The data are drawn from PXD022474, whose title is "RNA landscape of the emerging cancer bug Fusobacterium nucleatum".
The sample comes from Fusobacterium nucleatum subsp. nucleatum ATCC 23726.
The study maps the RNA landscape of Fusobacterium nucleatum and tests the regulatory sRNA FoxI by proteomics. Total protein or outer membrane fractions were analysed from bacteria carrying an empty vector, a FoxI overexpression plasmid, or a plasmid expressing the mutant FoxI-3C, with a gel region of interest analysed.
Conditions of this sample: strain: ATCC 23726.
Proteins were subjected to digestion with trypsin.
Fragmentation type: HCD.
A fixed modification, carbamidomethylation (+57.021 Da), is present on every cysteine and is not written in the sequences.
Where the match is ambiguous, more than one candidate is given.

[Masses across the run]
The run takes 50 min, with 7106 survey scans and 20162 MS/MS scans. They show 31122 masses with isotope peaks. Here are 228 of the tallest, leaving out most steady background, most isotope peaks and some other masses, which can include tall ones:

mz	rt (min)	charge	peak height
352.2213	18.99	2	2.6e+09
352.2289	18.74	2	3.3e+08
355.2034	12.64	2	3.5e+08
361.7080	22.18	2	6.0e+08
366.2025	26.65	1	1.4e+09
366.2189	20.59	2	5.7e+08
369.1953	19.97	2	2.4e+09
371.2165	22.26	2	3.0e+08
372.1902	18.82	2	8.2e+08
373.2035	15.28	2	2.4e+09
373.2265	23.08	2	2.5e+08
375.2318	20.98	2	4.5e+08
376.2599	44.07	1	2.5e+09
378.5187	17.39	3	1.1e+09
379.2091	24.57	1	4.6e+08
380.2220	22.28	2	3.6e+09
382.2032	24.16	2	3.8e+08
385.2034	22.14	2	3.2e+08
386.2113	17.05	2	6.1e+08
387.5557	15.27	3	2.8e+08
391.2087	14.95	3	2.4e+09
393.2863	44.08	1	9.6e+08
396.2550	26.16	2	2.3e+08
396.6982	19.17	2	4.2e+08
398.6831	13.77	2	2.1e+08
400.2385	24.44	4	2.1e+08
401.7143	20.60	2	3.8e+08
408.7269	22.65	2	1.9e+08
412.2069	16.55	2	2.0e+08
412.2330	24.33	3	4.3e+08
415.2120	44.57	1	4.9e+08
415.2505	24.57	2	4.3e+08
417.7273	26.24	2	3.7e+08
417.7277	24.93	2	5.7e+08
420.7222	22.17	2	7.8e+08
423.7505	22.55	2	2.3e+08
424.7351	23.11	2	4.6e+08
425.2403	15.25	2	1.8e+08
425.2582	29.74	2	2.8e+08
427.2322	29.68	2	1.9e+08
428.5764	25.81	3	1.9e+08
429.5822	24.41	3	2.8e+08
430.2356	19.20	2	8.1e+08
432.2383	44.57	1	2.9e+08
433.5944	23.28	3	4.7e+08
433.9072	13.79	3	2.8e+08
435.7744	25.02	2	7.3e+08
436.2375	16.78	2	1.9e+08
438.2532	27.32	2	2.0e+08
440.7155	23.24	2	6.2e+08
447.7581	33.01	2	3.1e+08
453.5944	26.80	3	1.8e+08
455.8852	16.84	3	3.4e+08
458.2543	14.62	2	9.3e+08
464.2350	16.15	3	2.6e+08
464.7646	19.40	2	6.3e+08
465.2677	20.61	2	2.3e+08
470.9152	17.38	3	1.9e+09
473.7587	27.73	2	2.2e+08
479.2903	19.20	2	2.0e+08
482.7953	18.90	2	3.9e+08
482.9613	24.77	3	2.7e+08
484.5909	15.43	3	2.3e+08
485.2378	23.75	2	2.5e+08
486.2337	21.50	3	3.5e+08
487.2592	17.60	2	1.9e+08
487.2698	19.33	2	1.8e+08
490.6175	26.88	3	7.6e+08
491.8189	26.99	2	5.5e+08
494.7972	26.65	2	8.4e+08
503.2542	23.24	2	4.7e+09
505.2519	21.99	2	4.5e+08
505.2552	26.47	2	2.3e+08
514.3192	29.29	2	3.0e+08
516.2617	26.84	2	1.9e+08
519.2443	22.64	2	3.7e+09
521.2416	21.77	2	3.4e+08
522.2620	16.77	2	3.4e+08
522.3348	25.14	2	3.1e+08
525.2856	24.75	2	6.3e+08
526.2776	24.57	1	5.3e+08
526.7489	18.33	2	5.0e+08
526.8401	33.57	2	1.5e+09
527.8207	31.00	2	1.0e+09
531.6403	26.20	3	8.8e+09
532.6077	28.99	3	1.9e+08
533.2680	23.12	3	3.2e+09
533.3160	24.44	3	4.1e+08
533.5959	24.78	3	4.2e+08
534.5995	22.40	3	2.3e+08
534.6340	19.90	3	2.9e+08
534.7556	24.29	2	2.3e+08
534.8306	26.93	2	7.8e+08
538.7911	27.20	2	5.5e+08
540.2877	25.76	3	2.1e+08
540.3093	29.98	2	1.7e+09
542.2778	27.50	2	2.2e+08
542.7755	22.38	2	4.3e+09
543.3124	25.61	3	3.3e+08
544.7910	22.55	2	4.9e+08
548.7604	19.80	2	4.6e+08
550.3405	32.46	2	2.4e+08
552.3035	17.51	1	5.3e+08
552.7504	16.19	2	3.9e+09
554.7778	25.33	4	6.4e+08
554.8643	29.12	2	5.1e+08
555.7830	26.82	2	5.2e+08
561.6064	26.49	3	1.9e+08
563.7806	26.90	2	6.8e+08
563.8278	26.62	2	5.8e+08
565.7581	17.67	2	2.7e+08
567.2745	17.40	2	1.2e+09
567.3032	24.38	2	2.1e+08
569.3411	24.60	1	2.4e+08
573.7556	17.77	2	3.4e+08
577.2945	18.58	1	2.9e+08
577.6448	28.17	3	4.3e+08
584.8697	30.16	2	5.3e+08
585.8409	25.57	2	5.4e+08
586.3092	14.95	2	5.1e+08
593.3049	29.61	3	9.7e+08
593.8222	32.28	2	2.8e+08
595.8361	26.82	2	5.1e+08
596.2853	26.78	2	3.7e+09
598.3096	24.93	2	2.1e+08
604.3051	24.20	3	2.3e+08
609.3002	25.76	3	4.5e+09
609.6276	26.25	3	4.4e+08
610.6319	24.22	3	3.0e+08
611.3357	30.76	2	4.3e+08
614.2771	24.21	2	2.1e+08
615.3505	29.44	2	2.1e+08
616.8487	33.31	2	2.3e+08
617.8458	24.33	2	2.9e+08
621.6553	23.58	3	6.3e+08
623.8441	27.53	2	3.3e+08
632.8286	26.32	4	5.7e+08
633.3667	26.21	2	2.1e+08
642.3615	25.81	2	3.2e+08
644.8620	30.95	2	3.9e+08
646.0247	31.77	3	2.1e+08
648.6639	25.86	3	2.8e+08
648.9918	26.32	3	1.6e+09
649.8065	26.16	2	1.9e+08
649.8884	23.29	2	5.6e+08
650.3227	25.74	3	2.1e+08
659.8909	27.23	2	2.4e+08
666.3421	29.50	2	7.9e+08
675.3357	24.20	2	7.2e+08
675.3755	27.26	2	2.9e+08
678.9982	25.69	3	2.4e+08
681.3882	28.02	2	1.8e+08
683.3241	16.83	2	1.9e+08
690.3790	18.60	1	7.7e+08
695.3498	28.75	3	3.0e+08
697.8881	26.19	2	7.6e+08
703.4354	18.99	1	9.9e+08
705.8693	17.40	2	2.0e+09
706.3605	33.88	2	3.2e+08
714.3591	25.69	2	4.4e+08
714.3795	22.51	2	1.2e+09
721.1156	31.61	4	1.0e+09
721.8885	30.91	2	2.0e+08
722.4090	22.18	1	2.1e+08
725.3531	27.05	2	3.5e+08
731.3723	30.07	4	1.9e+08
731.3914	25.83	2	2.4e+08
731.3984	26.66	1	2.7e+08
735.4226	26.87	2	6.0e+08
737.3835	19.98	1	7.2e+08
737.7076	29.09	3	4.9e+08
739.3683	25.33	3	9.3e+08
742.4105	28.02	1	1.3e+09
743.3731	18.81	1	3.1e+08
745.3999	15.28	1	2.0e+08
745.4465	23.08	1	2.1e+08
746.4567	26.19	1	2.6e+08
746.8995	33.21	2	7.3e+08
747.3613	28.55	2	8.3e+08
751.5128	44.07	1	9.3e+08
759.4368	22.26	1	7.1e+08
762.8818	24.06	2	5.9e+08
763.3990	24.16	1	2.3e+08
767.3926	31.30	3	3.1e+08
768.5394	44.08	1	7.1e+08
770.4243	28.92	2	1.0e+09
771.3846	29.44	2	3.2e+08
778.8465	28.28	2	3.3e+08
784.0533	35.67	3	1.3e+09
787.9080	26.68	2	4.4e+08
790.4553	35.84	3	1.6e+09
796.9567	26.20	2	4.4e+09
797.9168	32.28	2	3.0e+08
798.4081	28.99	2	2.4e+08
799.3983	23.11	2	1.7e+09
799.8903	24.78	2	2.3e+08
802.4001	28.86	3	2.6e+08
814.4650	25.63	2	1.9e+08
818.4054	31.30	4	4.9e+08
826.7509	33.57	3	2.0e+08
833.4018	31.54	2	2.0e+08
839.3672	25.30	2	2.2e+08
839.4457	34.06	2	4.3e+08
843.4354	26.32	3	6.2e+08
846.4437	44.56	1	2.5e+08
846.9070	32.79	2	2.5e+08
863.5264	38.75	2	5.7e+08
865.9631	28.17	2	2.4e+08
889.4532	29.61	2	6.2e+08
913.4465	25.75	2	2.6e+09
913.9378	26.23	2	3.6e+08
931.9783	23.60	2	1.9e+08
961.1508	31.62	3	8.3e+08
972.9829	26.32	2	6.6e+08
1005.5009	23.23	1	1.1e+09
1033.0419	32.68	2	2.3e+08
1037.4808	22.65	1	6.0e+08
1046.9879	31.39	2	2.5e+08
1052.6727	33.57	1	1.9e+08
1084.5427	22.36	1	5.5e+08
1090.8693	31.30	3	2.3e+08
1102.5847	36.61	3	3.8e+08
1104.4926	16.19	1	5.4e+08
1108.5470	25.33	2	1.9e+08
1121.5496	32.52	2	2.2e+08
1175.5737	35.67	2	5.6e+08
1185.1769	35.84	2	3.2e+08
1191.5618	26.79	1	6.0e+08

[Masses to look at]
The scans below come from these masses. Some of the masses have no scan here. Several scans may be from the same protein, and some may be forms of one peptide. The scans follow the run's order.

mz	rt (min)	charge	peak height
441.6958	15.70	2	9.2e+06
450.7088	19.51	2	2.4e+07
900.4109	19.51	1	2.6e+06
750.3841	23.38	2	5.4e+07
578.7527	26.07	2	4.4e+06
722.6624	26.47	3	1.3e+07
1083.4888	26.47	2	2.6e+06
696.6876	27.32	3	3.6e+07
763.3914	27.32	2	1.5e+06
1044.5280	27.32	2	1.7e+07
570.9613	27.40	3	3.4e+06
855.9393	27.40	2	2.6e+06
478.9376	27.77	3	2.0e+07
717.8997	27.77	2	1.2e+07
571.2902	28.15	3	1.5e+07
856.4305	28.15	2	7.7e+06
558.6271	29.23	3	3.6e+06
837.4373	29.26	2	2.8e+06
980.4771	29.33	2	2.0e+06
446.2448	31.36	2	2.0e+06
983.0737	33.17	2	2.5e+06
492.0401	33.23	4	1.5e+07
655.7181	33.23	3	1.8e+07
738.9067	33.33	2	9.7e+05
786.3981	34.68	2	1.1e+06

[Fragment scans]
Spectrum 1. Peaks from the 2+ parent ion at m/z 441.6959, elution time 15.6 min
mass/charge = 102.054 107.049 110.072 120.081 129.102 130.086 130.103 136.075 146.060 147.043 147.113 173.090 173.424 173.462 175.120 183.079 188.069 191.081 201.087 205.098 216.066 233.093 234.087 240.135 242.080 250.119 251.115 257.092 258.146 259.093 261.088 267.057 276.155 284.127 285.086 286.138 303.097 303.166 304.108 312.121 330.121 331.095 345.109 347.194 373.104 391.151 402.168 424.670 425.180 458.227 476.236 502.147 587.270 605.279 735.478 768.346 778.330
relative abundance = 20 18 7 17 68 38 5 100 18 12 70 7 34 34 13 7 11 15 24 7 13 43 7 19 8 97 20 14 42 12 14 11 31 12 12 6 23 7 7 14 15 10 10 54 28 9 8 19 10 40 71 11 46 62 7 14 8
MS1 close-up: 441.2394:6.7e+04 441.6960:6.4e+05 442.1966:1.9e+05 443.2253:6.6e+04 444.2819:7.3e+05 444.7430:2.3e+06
Rank 1: NYEEAEK, 99%
Source protein: Tetratricopeptide repeat protein (HMPREF0397_0107, D5RA72)
Fragment annotation: immonium Y (136.075), a2 (250.119), y4 (476.236), y1 (147.113), y1-18 (129.102), y5 (605.279), y3 (347.194), y5-18 (587.270), y2-18 (258.146), y4-18 (458.227), y1-17 (130.086), y2 (276.155), internal EA (201.087), immonium E (102.054), b2-17 (261.088), y6 (768.346), internal EE (259.093), internal EA-18 (183.079)

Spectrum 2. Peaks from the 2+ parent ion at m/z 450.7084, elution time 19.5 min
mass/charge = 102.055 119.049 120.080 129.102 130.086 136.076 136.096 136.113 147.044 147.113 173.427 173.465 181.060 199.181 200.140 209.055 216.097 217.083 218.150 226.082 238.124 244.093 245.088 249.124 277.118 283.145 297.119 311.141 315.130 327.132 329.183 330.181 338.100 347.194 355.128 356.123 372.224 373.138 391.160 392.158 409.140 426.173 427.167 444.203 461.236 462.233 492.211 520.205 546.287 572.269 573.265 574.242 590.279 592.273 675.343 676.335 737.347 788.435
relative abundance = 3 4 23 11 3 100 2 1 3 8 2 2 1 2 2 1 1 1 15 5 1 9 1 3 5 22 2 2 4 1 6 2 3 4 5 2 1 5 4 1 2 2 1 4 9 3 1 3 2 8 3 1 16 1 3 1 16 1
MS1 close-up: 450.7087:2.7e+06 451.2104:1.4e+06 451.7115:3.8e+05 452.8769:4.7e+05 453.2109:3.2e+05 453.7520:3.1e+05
Rank 1: YFENEAK, 99%
Source protein: Tetratricopeptide repeat protein (HMPREF0397_0107, D5RA72)
Fragment annotation: immonium Y (136.076), immonium F (120.080), a2 (283.145), y5 (590.279), y6 (737.347), y2 (218.150), y1-18 (129.102), internal EN (244.093), y4 (461.236), y5-18 (572.269), y1 (147.113), y3-18 (329.183), internal EN-18 (226.082), internal ENE (373.138), internal ENE-18 (355.128), internal FE (277.118), internal FEN (391.160), y3 (347.194), internal NEA (315.130), y1-17 (130.086), internal FENE (520.205), immonium E (102.055), internal FE-28 (249.124), y2-18 (200.140), b2 (311.141), internal NEA-18 (297.119), internal EN-28 (216.097)

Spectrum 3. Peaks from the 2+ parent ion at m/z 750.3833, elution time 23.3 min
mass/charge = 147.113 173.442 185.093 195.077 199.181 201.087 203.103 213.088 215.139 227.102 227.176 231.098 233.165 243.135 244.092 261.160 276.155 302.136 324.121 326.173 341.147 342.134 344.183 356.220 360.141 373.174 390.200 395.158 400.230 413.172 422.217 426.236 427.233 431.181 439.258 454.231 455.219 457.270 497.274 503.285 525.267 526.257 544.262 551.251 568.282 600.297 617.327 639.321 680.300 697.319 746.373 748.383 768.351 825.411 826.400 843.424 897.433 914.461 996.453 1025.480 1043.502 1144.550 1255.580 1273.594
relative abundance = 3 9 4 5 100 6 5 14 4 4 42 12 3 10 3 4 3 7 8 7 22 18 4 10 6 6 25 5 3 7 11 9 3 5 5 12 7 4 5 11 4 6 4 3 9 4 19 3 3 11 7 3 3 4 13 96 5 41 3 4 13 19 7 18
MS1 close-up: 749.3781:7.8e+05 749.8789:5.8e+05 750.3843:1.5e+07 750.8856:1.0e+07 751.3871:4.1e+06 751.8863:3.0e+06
Rank 1: LIETEAPENINEK, 99%
Source protein: Tetratricopeptide repeat protein (HMPREF0397_0107, D5RA72)
Fragment annotation: a2 (199.181), y7 (843.424), b2 (227.176), y8 (914.461), y3 (390.200), internal PEN (341.147), y10 (1144.550), y5 (617.327), y11 (1273.594), internal ET-18 (213.088), y7-17 (826.400), y9 (1043.502), internal ET (231.098), internal PENI (454.231), y7^2+ (422.217), y4 (503.285), internal PENINE (697.319), internal IE (243.135), b3 (356.220), y6 (746.373), internal TEA (302.136), y11-18 (1255.580), internal IET-18 (326.173), internal EA (201.087), y3-17 (373.174), internal ETE (360.141), y8-17 (897.433), b4-18 (439.258), internal ETEA (431.181), internal ET-28 (203.103), internal IET (344.183), y7-18 (825.411), y5-17 (600.297), internal IE-28 (215.139), y9-18 (1025.480), internal PE (227.102), b4 (457.270), internal EN (244.092), y2 (276.155), y1 (147.113)

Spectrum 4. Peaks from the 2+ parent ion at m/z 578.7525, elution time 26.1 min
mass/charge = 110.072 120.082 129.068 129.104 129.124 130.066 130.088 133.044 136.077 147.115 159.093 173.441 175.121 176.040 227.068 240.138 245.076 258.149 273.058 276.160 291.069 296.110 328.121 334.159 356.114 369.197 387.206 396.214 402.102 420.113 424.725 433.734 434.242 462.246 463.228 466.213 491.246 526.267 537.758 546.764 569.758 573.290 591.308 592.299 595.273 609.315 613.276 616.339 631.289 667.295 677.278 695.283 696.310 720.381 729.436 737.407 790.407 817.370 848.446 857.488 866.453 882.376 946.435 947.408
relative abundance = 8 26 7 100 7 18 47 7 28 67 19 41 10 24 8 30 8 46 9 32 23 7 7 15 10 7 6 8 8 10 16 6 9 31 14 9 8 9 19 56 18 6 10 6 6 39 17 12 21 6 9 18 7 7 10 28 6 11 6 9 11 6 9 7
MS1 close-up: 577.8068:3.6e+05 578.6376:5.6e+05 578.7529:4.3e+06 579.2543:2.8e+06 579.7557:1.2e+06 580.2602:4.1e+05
Rank 1: [Acetyl]-M[Oxidation]DDKFWEK, 99%
Source protein: a variant or close relative of Tetratricopeptide repeat protein (HMPREF0397_0107, D5RA72)
Fragment annotation: y1-18 (129.104), y1 (147.115), precursor-64^2+ (546.764), y1-17 (130.088), y2-18 (258.149), y4 (609.315), y2 (276.160), y3 (462.246), y5 (737.407), immonium F (120.082), immonium W (159.093), precursor-18^2+ (569.758), b5 (695.283), b3-64 (356.114), y4-18 (591.308), b3 (420.113), b5-18 (677.278), b3-18 (402.102), y5-17 (720.381)

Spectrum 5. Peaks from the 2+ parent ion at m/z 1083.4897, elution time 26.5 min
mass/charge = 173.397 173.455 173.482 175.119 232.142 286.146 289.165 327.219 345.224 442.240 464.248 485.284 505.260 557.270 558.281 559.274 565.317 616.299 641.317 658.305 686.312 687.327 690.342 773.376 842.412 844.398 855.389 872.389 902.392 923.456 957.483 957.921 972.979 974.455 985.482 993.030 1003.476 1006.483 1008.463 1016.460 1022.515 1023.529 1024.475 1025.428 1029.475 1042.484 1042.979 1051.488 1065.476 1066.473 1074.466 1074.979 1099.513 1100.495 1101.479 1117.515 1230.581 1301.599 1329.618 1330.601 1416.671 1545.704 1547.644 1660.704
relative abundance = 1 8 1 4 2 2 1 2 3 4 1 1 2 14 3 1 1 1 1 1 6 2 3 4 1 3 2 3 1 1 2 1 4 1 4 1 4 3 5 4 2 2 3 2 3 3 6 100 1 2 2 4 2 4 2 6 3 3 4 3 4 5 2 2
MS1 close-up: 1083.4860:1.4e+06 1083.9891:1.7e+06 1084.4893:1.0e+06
Rank 1: LGRDDEWLNTEM[Oxidation]GQCLGR, 99%
Source protein: Tetratricopeptide repeat protein (HMPREF0397_0107, D5RA72)
Fragment annotation: precursor-64^2+ (1051.488), b5 (557.270), y10-64 (1117.515), b6 (686.312), y7-64 (773.376), y1 (175.119), b8 (985.482), y12-64 (1416.671), b4 (442.240), precursor-17^2+ (1074.979), b11 (1329.618), y3 (345.224), y6 (690.342), a7 (844.398), b7 (872.389), b3 (327.219), precursor-18^2+ (1074.466), y2 (232.142), b9 (1099.513), a8 (957.483), y4 (505.260), b15-18^2+ (902.392), y5-17 (616.299)

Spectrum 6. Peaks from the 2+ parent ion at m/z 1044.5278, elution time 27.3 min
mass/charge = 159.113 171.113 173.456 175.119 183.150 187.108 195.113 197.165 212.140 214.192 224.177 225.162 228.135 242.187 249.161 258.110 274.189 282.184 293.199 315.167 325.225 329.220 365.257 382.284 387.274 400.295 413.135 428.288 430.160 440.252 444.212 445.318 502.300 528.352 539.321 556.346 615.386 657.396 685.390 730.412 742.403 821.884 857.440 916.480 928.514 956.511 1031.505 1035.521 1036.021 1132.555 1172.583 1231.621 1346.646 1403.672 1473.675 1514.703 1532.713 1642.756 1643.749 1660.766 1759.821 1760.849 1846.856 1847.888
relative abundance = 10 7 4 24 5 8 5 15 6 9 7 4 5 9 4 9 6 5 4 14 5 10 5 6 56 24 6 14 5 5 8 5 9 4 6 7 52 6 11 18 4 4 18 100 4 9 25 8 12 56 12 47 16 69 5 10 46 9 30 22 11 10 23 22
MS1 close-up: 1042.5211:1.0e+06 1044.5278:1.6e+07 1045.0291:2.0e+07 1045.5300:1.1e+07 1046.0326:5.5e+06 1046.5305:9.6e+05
Rank 1: KISVQEGDVTDGEDLDLVR, 99%
Source protein: Tetratricopeptide repeat protein (HMPREF0397_0107, D5RA72)
Fragment annotation: y8 (916.480), y13 (1403.672), y3 (387.274), y10 (1132.555), y5 (615.386), y11 (1231.621), y14 (1532.713), y15-17 (1643.749), y9 (1031.505), y1 (175.119), a4 (400.295), y17 (1846.856), y15 (1660.766), b8 (857.440), y6 (730.412), y12 (1346.646), internal SVQ (315.167), b4 (428.288), precursor-17^2+ (1036.021), b11 (1172.583), b6 (685.390), y14-18 (1514.703), internal SV-28 (159.113), b3 (329.220), y4 (502.300), a2 (214.192), b2 (242.187), internal QE (258.110), y15-18 (1642.756), b9 (956.511), internal SV (187.108), precursor-18^2+ (1035.521), internal SVQE (444.212), b2-18 (224.177), b5 (556.346), y2 (274.189), a6 (657.396), b5-17 (539.321), internal QEGD (430.160), internal VQ (228.135), b14 (1473.675), a9 (928.514), b2-17 (225.162), a5 (528.352), y15-18^2+ (821.884)

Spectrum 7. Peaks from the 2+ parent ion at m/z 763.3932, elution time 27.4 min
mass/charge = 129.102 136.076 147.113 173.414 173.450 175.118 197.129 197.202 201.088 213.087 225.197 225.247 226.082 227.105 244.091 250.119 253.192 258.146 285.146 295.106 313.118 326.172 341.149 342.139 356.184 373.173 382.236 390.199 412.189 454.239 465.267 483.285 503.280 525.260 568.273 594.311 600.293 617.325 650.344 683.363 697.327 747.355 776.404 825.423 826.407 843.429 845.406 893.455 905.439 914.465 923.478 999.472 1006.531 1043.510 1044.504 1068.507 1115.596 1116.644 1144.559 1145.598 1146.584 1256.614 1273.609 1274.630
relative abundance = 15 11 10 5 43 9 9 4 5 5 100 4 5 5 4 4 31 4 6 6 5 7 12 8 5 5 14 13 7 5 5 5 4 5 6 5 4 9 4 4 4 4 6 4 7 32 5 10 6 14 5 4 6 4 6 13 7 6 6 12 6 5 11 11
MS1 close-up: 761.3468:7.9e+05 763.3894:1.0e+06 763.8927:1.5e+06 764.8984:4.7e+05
Compared with scan 3, the neutral mass is about 26.02 Da heavier. The peaks in common include that scan's y3, y4, y5, y7, y8, y9, y10 and y11. Shifted by that mass: that scan's b2 to 253.192, b3 to 382.236, b4 to 483.285.
Rank 1: [Delta:H(2)C(2)]-LIETEAPENINEK, 85%
Source protein: Tetratricopeptide repeat protein (HMPREF0397_0107, D5RA72)
Fragment annotation: a2 (225.197), y7 (843.429), b2 (253.192), y1-18 (129.102), y8 (914.465), b3 (382.236), y3 (390.199), internal PEN (341.149), y11 (1273.609), y1 (147.113), y5 (617.325), y7-17 (826.407), y10 (1144.559), internal PENIN (568.273), internal EA (201.088), b4-18 (465.267), b4 (483.285), internal PE (227.105), b5-18 (594.311), y3-17 (373.173), b6 (683.363), y2-18 (258.146), y4 (503.280), y7-18 (825.423), y5-17 (600.293), y9 (1043.510)

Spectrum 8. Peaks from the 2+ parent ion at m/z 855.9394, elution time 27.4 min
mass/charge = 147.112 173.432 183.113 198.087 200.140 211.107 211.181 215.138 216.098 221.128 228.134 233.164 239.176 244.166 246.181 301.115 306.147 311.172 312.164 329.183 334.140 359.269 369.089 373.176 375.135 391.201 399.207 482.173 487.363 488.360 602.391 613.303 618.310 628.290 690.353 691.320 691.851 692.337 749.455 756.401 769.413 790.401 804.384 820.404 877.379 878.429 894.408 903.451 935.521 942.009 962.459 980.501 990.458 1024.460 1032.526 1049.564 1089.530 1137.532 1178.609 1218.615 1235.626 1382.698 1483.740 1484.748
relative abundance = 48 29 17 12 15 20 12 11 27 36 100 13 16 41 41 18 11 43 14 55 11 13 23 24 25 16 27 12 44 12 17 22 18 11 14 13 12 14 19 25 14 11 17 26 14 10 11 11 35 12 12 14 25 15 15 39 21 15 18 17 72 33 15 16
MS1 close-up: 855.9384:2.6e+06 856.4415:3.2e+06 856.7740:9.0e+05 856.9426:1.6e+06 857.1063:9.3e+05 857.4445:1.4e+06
Rank 1: INTFGENGEFDKIVK, 99%
Source protein: Tetratricopeptide repeat protein (HMPREF0397_0107, D5RA72)
Fragment annotation: b2 (228.134), y11 (1235.626), b3 (329.183), y1 (147.112), y4 (487.363), b3-18 (311.172), y2 (246.181), y9 (1049.564), y8 (935.521), y12 (1382.698), internal NT (216.098), b2-17 (211.107), y6 (749.455), internal GEN (301.115), y10 (1178.609), y11^2+ (618.310), y5 (602.391), y11-17 (1218.615), internal FDK (391.201), y13 isotope (1484.748), y13 (1483.740), y9-17 (1032.526), a2 (200.140), y3 (359.269), internal NT-18 (198.087), y12^2+ (691.851), internal FGE (334.140), internal TFG (306.147), y14-18^2+ (790.401)

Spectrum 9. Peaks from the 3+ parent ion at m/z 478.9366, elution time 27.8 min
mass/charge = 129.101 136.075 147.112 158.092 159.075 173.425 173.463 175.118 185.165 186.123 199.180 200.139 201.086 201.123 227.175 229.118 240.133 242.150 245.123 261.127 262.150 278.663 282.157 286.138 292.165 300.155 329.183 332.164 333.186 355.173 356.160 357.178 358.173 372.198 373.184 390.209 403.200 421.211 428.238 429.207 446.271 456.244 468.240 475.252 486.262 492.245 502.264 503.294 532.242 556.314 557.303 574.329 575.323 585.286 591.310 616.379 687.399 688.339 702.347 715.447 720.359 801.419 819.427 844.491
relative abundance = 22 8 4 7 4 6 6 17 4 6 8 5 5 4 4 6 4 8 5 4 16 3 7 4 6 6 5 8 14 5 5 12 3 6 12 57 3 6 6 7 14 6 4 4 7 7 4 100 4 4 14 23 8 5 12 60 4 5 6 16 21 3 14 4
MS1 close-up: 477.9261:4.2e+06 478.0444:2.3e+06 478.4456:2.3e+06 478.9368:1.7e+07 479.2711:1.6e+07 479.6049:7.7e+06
Rank 1: YKEAVEVLLQSR, 98%
Source protein: Tetratricopeptide repeat protein (HMPREF0397_0107, D5RA72)
Fragment annotation: y4 (503.294), y5 (616.379), y3 (390.209), b6 (720.359), y1 (175.118), y2 (262.150), y6 (715.447), b7 (819.427), y3-17 (373.184), b5 (591.310), internal LQ (242.150), internal LL-28 (199.180), immonium Y (136.075), y1-17 (158.092), b4 (492.245), y4-17 (486.262), b6-18 (702.347), y3-18 (372.198), internal VE (229.118), b2 (292.165), b3 (421.211), internal EAV (300.155), internal KEA (329.183), internal EA (201.086), y2-17 (245.123), internal VE-28 (201.123), y7 (844.491), internal LL (227.175), b7-18 (801.419), b3-18 (403.200)

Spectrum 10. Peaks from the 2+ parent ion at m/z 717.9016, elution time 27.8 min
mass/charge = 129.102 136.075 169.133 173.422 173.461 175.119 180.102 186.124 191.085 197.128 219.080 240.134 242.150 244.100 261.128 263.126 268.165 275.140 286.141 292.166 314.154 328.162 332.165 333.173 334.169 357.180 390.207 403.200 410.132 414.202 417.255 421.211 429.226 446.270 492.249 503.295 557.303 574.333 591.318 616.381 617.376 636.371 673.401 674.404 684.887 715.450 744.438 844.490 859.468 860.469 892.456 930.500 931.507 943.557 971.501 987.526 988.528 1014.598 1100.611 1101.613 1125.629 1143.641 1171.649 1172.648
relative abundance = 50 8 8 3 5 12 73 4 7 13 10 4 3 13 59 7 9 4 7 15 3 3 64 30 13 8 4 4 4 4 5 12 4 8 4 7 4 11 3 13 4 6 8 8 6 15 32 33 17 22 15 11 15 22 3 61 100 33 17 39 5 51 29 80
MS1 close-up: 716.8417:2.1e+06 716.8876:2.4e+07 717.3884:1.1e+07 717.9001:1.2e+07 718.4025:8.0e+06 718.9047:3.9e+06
Same neutral mass as scan 9, at another charge and at about the same time. Shared peaks include scan 9's b4, b5, y1, y3, y4, y5, y6 and y7.
Rank 1: YKEAVEVLLQSR, 99%
Source protein: Tetratricopeptide repeat protein (HMPREF0397_0107, D5RA72)
Fragment annotation: y10 (1143.641), y9 (1014.598), y7 (844.490), y8 (943.557), y6 (715.450), b2 (292.166), y5 (616.381), b3 (421.211), y1 (175.119), immonium Y (136.075), y4 (503.295), y11^2+ (636.371), y10-18 (1125.629), b3-18 (403.200), b2-17 (275.140), y3 (390.207), b4 (492.249), b5 (591.318)

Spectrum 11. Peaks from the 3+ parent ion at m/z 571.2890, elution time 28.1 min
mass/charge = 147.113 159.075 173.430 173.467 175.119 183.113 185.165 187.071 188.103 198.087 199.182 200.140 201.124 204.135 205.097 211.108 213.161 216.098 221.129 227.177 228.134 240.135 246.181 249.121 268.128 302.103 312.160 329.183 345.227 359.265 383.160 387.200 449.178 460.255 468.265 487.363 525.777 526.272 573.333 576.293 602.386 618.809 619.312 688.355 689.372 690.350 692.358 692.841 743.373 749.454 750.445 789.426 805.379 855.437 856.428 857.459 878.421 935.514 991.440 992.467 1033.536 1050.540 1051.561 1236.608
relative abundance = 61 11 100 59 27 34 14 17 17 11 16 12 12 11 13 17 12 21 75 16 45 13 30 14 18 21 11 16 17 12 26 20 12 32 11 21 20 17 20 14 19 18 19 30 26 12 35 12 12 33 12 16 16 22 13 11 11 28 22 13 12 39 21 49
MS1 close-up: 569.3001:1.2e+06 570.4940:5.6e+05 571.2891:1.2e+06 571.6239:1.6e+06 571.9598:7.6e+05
Relative to scan 8, the neutral mass is about 0.98 Da heavier. The peaks in common include scan 8's b3, y1, y2, y3, y4, y5, y6 and y8. Moved by the same mass, divided by the ion's charge: that scan's y9 to 1050.540, y11 to 1236.608, y11^2+ to 618.809.
Rank 1: INTFGEN[Deamidated]GEFDKIVK, 99%
Source protein: Tetratricopeptide repeat protein (HMPREF0397_0107, D5RA72)
Fragment annotation: y1 (147.113), y11 (1236.608), b2 (228.134), y9 (1050.540), y6 (749.454), y2 (246.181), y8 (935.514), y4 (487.363), y9^2+ (525.777), y11^2+ isotope (619.312), y5 (602.386), y11^2+ (618.809), b2-17 (211.108), b3 (329.183), precursor^2+ (856.428), y3 (359.265), a2 (200.140), y8^2+ (468.265)

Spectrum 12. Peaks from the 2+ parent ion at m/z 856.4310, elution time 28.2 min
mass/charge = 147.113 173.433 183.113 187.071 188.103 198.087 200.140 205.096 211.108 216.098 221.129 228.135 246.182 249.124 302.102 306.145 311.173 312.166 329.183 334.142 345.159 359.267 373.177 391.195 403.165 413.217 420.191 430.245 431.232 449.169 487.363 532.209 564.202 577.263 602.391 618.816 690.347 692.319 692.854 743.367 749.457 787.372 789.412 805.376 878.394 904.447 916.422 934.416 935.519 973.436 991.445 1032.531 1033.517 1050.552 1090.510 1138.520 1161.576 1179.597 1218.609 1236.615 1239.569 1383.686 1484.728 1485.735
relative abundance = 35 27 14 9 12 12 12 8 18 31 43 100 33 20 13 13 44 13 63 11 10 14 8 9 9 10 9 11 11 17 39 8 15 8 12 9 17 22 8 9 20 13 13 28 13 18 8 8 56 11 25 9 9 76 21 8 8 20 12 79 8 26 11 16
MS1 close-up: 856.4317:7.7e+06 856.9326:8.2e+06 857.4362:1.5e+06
The same neutral mass as scan 11, at another charge and at about the same time. The peaks in common include that scan's y3, y4, y5, y6, y8, y9, y11 and y11^2+.
Rank 1: INTFGEN[Deamidated]GEFDKIVK, 99%
Source protein: Tetratricopeptide repeat protein (HMPREF0397_0107, D5RA72)
Fragment annotation: b2 (228.135), y11 (1236.615), y9 (1050.552), b3 (329.183), y8 (935.519), b3-18 (311.173), internal TF-28 (221.129), y4 (487.363), y1 (147.113), y2 (246.182), internal NT (216.098), y12 (1383.686), y6 (749.457), y10 (1179.597), internal TF (249.124), b2-17 (211.108), internal FGEN[Deamidated] (449.169), y13 isotope (1485.735), y3 (359.267), internal GEN[Deamidated] (302.102), internal TFG (306.145), a2 (200.140), y11-18 (1218.609), internal NT-18 (198.087), y5 (602.391), internal NT-28 (188.103), y13 (1484.728), internal FGE (334.142), y9-17 (1033.517), internal NTFG (420.191), y11^2+ (618.816), y9-18 (1032.531), internal GE (187.071), internal FG (205.096), y10-18 (1161.576)

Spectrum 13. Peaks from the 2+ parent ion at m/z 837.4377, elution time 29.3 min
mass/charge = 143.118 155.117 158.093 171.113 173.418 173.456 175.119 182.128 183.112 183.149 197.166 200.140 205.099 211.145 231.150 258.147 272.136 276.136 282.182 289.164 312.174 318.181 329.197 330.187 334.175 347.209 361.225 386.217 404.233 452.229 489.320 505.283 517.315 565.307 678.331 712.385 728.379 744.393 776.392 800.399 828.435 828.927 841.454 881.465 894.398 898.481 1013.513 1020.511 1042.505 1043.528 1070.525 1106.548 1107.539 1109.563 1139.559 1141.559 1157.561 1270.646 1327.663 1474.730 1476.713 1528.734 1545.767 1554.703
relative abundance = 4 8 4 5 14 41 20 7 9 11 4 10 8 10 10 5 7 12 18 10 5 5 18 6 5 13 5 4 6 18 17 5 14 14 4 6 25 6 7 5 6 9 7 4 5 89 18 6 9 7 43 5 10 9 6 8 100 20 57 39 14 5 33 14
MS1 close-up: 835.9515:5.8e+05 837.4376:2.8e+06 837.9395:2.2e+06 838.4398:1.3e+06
Rank 1: KAFGLSGDGLYLYNR, 99%
Source protein: Tetratricopeptide repeat protein (HMPREF0397_0107, D5RA72)
Fragment annotation: y10 (1157.561), y7 (898.481), y12 (1327.663), y9 (1070.525), y13 (1474.730), y14 (1545.767), y5 (728.379), y11 (1270.646), y1 (175.119), y3 (452.229), b3-18 (329.197), y8 (1013.513), a5 (489.320), y4 (565.307), b5 (517.315), b3 (347.209), internal AFG (276.136), b2 (200.140), y2 (289.164), b11 (1109.563), precursor-17^2+ (828.927), b2-17 (183.112), internal FG (205.099), b2-18 (182.128), y2-17 (272.136), b8 (776.392), y6 (841.454), y10-18 (1139.559), b3-17 (330.187), precursor-18^2+ (828.435), b4 (404.233), internal GLS (258.147), internal GL (171.113), internal FGL (318.181), y14-17 (1528.734), internal GLY (334.175), b4-18 (386.217), y7-17 (881.465), y1-17 (158.093), internal GL-28 (143.118)

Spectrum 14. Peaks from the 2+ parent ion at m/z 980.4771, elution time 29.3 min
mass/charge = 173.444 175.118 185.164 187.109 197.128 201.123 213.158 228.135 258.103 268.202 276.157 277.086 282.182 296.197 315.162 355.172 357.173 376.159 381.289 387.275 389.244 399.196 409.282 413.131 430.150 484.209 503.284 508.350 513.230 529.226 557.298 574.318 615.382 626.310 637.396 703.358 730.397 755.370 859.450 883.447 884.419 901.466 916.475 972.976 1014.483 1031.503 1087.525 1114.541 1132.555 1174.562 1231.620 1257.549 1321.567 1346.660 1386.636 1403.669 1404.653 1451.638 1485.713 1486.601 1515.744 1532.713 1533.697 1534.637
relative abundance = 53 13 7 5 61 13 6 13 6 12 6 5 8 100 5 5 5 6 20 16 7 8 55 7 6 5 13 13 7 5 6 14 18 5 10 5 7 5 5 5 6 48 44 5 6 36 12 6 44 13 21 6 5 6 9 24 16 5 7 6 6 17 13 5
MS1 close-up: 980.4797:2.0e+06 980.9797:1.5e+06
Relative to scan 6, the neutral mass is about 128.10 Da lighter. The peaks in common include that scan's y6, y8, y9, y10, y11, y12, y13 and y14. Shifted by that mass: that scan's b3 to 201.123 (b2 here), b6 to 557.298 (b5 here).
Rank 1: ISVQEGDVTDGEDLDLVR, 99%
Source protein: Tetratricopeptide repeat protein (HMPREF0397_0107, D5RA72)
Fragment annotation: y8 (916.475), y10 (1132.555), y9 (1031.503), y13 (1403.669), y11 (1231.620), y5 (615.382), y14 (1532.713), y3 (387.275), y1 (175.118), b2 (201.123), y13-17 (1386.636), b3-18 (282.182), y6 (730.397), y12 (1346.660), y9-17 (1014.483), y10-18 (1114.541), b5 (557.298), y7 (859.450)

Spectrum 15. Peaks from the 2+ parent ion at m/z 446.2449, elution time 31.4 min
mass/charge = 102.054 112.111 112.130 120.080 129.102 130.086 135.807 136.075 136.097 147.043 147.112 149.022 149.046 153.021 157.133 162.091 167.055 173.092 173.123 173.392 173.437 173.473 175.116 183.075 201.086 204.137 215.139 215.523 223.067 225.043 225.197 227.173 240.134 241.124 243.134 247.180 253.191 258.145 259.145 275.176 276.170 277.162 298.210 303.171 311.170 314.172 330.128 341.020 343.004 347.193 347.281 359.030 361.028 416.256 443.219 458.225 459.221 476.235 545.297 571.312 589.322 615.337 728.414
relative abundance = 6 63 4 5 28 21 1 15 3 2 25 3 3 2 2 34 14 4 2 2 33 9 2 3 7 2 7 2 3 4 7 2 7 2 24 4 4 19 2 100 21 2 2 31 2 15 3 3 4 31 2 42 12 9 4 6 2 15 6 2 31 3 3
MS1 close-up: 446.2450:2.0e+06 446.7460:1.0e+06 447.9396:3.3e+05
Rank 1: [Delta:H(2)C(2)]-YLLEAEK, 75%
Source protein: Tetratricopeptide repeat protein (HMPREF0397_0107, D5RA72), if the peptide is right
Fragment annotation: a2 (275.176), a1 (162.091), y5 (589.322), y3 (347.193), b2 (303.171), y1-18 (129.102), y1 (147.112), internal LE (243.134), y1-17 (130.086), y2-18 (258.145), y4 (476.235), internal LEA (314.172), immonium Y (136.075), b3 (416.256), internal EA (201.086), internal LE-28 (215.139), immonium E (102.054), y4-18 (458.225), b4 (545.297), internal EA-28 (173.092), internal EAE (330.128), y5-18 (571.312)

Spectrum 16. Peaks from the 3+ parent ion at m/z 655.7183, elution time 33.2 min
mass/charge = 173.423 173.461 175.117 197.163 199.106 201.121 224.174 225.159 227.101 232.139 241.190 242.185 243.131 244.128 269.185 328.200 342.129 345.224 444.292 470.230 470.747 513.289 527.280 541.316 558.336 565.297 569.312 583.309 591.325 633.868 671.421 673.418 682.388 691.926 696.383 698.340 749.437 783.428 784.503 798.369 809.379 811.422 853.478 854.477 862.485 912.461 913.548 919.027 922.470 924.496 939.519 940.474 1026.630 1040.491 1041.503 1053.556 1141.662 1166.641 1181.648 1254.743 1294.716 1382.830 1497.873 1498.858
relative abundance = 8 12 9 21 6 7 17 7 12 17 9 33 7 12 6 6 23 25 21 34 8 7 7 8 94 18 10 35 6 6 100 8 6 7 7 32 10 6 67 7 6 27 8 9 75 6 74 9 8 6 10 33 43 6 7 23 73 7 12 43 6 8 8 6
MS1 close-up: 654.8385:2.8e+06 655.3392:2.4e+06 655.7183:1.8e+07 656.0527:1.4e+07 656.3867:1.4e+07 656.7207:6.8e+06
Rank 1: KLPEDKLDIEIINVLGR, 85%; or KLPEDKLDIELINVLGR, 15%
Source protein: Tetratricopeptide repeat protein (HMPREF0397_0107, D5RA72)
Fragment annotation (best match): y6 (671.421), y5 (558.336), y15^2+ (862.485), y8 (913.548), y10 (1141.662), y7 (784.503), y9 (1026.630), y11 (1254.743), b5 (583.309), b2 (242.185), internal PEDKLD (698.340), y3 (345.224), internal PED (342.129), y4 (444.292), b5-18 (565.297), b2-18 (224.174), y2 (232.139), internal DK (244.128), internal PE (227.101), b10 (1181.648), b8 (939.519), y13^2+ (749.437), y1 (175.117), y16^2+ (919.027), y12 (1382.830), y5-17 (541.316), y15-18^2+ (853.478), y13 (1497.873), y12^2+ (691.926), b2-17 (225.159), internal PE-28 (199.106), y3-17 (328.200), b10^2+ (591.325), b11 (1294.716)

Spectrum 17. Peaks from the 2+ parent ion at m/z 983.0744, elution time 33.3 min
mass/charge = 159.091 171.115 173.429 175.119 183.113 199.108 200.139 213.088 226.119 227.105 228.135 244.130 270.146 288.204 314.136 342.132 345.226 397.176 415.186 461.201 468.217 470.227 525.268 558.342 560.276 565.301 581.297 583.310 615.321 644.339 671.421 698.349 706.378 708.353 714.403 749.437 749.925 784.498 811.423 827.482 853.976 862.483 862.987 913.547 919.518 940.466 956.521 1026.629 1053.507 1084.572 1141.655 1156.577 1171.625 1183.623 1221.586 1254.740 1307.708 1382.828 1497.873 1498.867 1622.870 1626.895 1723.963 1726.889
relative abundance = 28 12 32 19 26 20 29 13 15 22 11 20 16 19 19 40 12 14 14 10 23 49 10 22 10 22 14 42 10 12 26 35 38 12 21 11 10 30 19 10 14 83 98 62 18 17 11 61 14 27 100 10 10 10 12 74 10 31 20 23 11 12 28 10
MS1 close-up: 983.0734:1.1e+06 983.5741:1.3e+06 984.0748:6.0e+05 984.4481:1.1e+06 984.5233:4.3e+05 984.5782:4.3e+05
Same neutral mass as scan 16, in a different charge state and at about the same time. Recurring here: that scan's y8, y9, y10, y11, y12, y13, y13^2+ and y15^2+.
Rank 1: KLPEDKLDIEIINVLGR, 85%; or KLPEDKLDIELINVLGR, 15%
Source protein: Tetratricopeptide repeat protein (HMPREF0397_0107, D5RA72)
Fragment annotation (best match): y10 (1141.655), y15^2+ isotope (862.987), y15^2+ (862.483), y11 (1254.740), y8 (913.547), y9 (1026.629), internal PEDK (470.227), b5 (583.310), internal PED (342.132), y12 (1382.828), y7 (784.498), internal IN-28 (200.139), y15 (1723.963), y6 (671.421), y13 isotope (1498.867), b5-18 (565.301), y5 (558.342), internal DK (244.130), y13 (1497.873), y1 (175.119), y15-17^2+ (853.976), y14 (1626.895), internal LG (171.115), y3 (345.226), internal IN (228.135), y13^2+ (749.437)

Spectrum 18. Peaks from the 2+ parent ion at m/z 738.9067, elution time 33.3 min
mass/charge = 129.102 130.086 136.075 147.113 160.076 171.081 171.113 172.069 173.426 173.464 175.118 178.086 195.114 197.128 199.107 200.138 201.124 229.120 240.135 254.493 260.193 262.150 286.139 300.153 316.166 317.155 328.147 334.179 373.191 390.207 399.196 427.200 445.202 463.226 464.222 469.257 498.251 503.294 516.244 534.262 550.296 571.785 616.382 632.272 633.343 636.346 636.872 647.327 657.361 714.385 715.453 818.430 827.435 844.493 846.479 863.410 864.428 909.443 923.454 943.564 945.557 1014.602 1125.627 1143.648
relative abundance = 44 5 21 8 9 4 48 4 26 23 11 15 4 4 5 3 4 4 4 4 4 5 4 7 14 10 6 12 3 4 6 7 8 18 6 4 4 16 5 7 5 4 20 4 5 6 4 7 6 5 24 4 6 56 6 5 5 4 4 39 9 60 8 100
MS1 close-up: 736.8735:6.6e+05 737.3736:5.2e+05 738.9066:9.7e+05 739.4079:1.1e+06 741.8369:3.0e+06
Against scan 10, the neutral mass is about 42.01 Da heavier. The peaks in common include scan 10's y3, y4, y5, y6, y7, y8, y9 and y10. Moved by the same mass: scan 10's b2 to 334.179, b3 to 463.226, b4 to 534.262.
Rank 1: [Acetyl]-YKEAVEVLLQSR, 75%; or YK[Acetyl]EAVEVLLQSR, 15%
Source protein: Tetratricopeptide repeat protein (HMPREF0397_0107, D5RA72)
Fragment annotation (best match): y10 (1143.648), y9 (1014.602), y7 (844.493), internal AV (171.113), y8 (943.564), y6 (715.453), immonium Y (136.075), y5 (616.382), b3 (463.226), y4 (503.294), a1 (178.086), b2-18 (316.166), b2 (334.179), y1 (175.118), b2-17 (317.155), y10-18 (1125.627), b4 (534.262), b4-18 (516.244), y2 (262.150), internal VE (229.120), internal VE-28 (201.124), y3 (390.207), y3-17 (373.191)

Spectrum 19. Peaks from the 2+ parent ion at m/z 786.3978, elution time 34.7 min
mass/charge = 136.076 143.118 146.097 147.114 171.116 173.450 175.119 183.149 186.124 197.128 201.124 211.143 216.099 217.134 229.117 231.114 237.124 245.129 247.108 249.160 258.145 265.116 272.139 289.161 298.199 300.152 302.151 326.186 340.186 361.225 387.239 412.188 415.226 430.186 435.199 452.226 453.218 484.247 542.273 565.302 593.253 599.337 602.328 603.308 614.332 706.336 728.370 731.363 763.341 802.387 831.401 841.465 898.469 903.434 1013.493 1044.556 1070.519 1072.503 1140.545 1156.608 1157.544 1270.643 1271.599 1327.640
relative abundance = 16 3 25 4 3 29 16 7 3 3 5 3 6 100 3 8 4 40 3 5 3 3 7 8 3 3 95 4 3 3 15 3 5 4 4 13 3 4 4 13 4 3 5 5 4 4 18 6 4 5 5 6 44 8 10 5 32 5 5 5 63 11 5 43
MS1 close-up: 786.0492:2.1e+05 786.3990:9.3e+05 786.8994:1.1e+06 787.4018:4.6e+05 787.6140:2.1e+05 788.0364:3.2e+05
Against scan 13, this peptide measures about 102.08 Da lighter. Recurring here: scan 13's y5, y6, y7, y8, y9, y10, y11 and y12. Shifted by that mass: that scan's b3 to 245.129 (b2 here), b4 to 302.151 (b3 here), b5 to 415.226 (b4 here).
Rank 1: [Delta:H(2)C(2)]-AFGLSGDGLYLYNR, 80%
Source protein: Tetratricopeptide repeat protein (HMPREF0397_0107, D5RA72), if the peptide is right
Fragment annotation: a2 (217.134), b3 (302.151), y10 (1157.544), y7 (898.469), y12 (1327.640), b2 (245.129), y9 (1070.519), y5 (728.370), y1 (175.119), immonium Y (136.076), a4 (387.239), y4 (565.302), y3 (452.226), y11 (1270.643), y8 (1013.493), y2 (289.161), y2-17 (272.139), y6 (841.465), b4 (415.226), y10-17 (1140.545), internal LS (201.124), b5-18 (484.247), y3-17 (435.199), internal GLS (258.145)

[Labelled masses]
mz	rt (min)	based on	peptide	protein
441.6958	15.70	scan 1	NYEEAEK	Tetratricopeptide repeat protein (D5RA72)
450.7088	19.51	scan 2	YFENEAK	Tetratricopeptide repeat protein (D5RA72)
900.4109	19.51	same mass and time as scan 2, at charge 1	YFENEAK	Tetratricopeptide repeat protein (D5RA72)
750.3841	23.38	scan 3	LIETEAPENINEK	Tetratricopeptide repeat protein (D5RA72)
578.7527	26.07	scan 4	[Acetyl]-M[Oxidation]DDKFWEK	a variant or close relative of Tetratricopeptide repeat protein (D5RA72)
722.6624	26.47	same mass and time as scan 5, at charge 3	LGRDDEWLNTEM[Oxidation]GQCLGR	Tetratricopeptide repeat protein (D5RA72)
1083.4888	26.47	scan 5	LGRDDEWLNTEM[Oxidation]GQCLGR	Tetratricopeptide repeat protein (D5RA72)
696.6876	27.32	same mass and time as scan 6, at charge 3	KISVQEGDVTDGEDLDLVR	Tetratricopeptide repeat protein (D5RA72)
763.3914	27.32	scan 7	[Delta:H(2)C(2)]-LIETEAPENINEK	Tetratricopeptide repeat protein (D5RA72)
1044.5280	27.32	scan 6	KISVQEGDVTDGEDLDLVR	Tetratricopeptide repeat protein (D5RA72)
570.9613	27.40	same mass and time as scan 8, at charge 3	INTFGENGEFDKIVK	Tetratricopeptide repeat protein (D5RA72)
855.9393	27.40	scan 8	INTFGENGEFDKIVK	Tetratricopeptide repeat protein (D5RA72)
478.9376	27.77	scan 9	YKEAVEVLLQSR	Tetratricopeptide repeat protein (D5RA72)
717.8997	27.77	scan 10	YKEAVEVLLQSR	Tetratricopeptide repeat protein (D5RA72)
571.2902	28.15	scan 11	INTFGEN[Deamidated]GEFDKIVK	Tetratricopeptide repeat protein (D5RA72)
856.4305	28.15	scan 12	INTFGEN[Deamidated]GEFDKIVK	Tetratricopeptide repeat protein (D5RA72)
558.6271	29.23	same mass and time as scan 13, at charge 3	KAFGLSGDGLYLYNR	Tetratricopeptide repeat protein (D5RA72)
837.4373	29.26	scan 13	KAFGLSGDGLYLYNR	Tetratricopeptide repeat protein (D5RA72)
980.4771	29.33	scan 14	ISVQEGDVTDGEDLDLVR	Tetratricopeptide repeat protein (D5RA72)
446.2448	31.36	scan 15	[Delta:H(2)C(2)]-YLLEAEK (uncertain)	Tetratricopeptide repeat protein (D5RA72), if the peptide is right
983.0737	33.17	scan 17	KLPEDKLDIEIINVLGR	Tetratricopeptide repeat protein (D5RA72)
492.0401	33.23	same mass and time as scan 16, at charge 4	KLPEDKLDIEIINVLGR	Tetratricopeptide repeat protein (D5RA72)
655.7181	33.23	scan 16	KLPEDKLDIEIINVLGR	Tetratricopeptide repeat protein (D5RA72)
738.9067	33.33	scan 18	[Acetyl]-YKEAVEVLLQSR (site uncertain)	Tetratricopeptide repeat protein (D5RA72)
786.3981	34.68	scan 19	[Delta:H(2)C(2)]-AFGLSGDGLYLYNR (uncertain)	Tetratricopeptide repeat protein (D5RA72), if the peptide is right

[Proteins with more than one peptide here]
- Scans 1, 2, 3, 4, 5, 6, 7, 8, 9, 10, 11, 12, 13, 14, 16, 17 and 18: 11 peptides of Tetratricopeptide repeat protein (HMPREF0397_0107, D5RA72) or of its close relatives. Scans 15 and 19 may belong here too.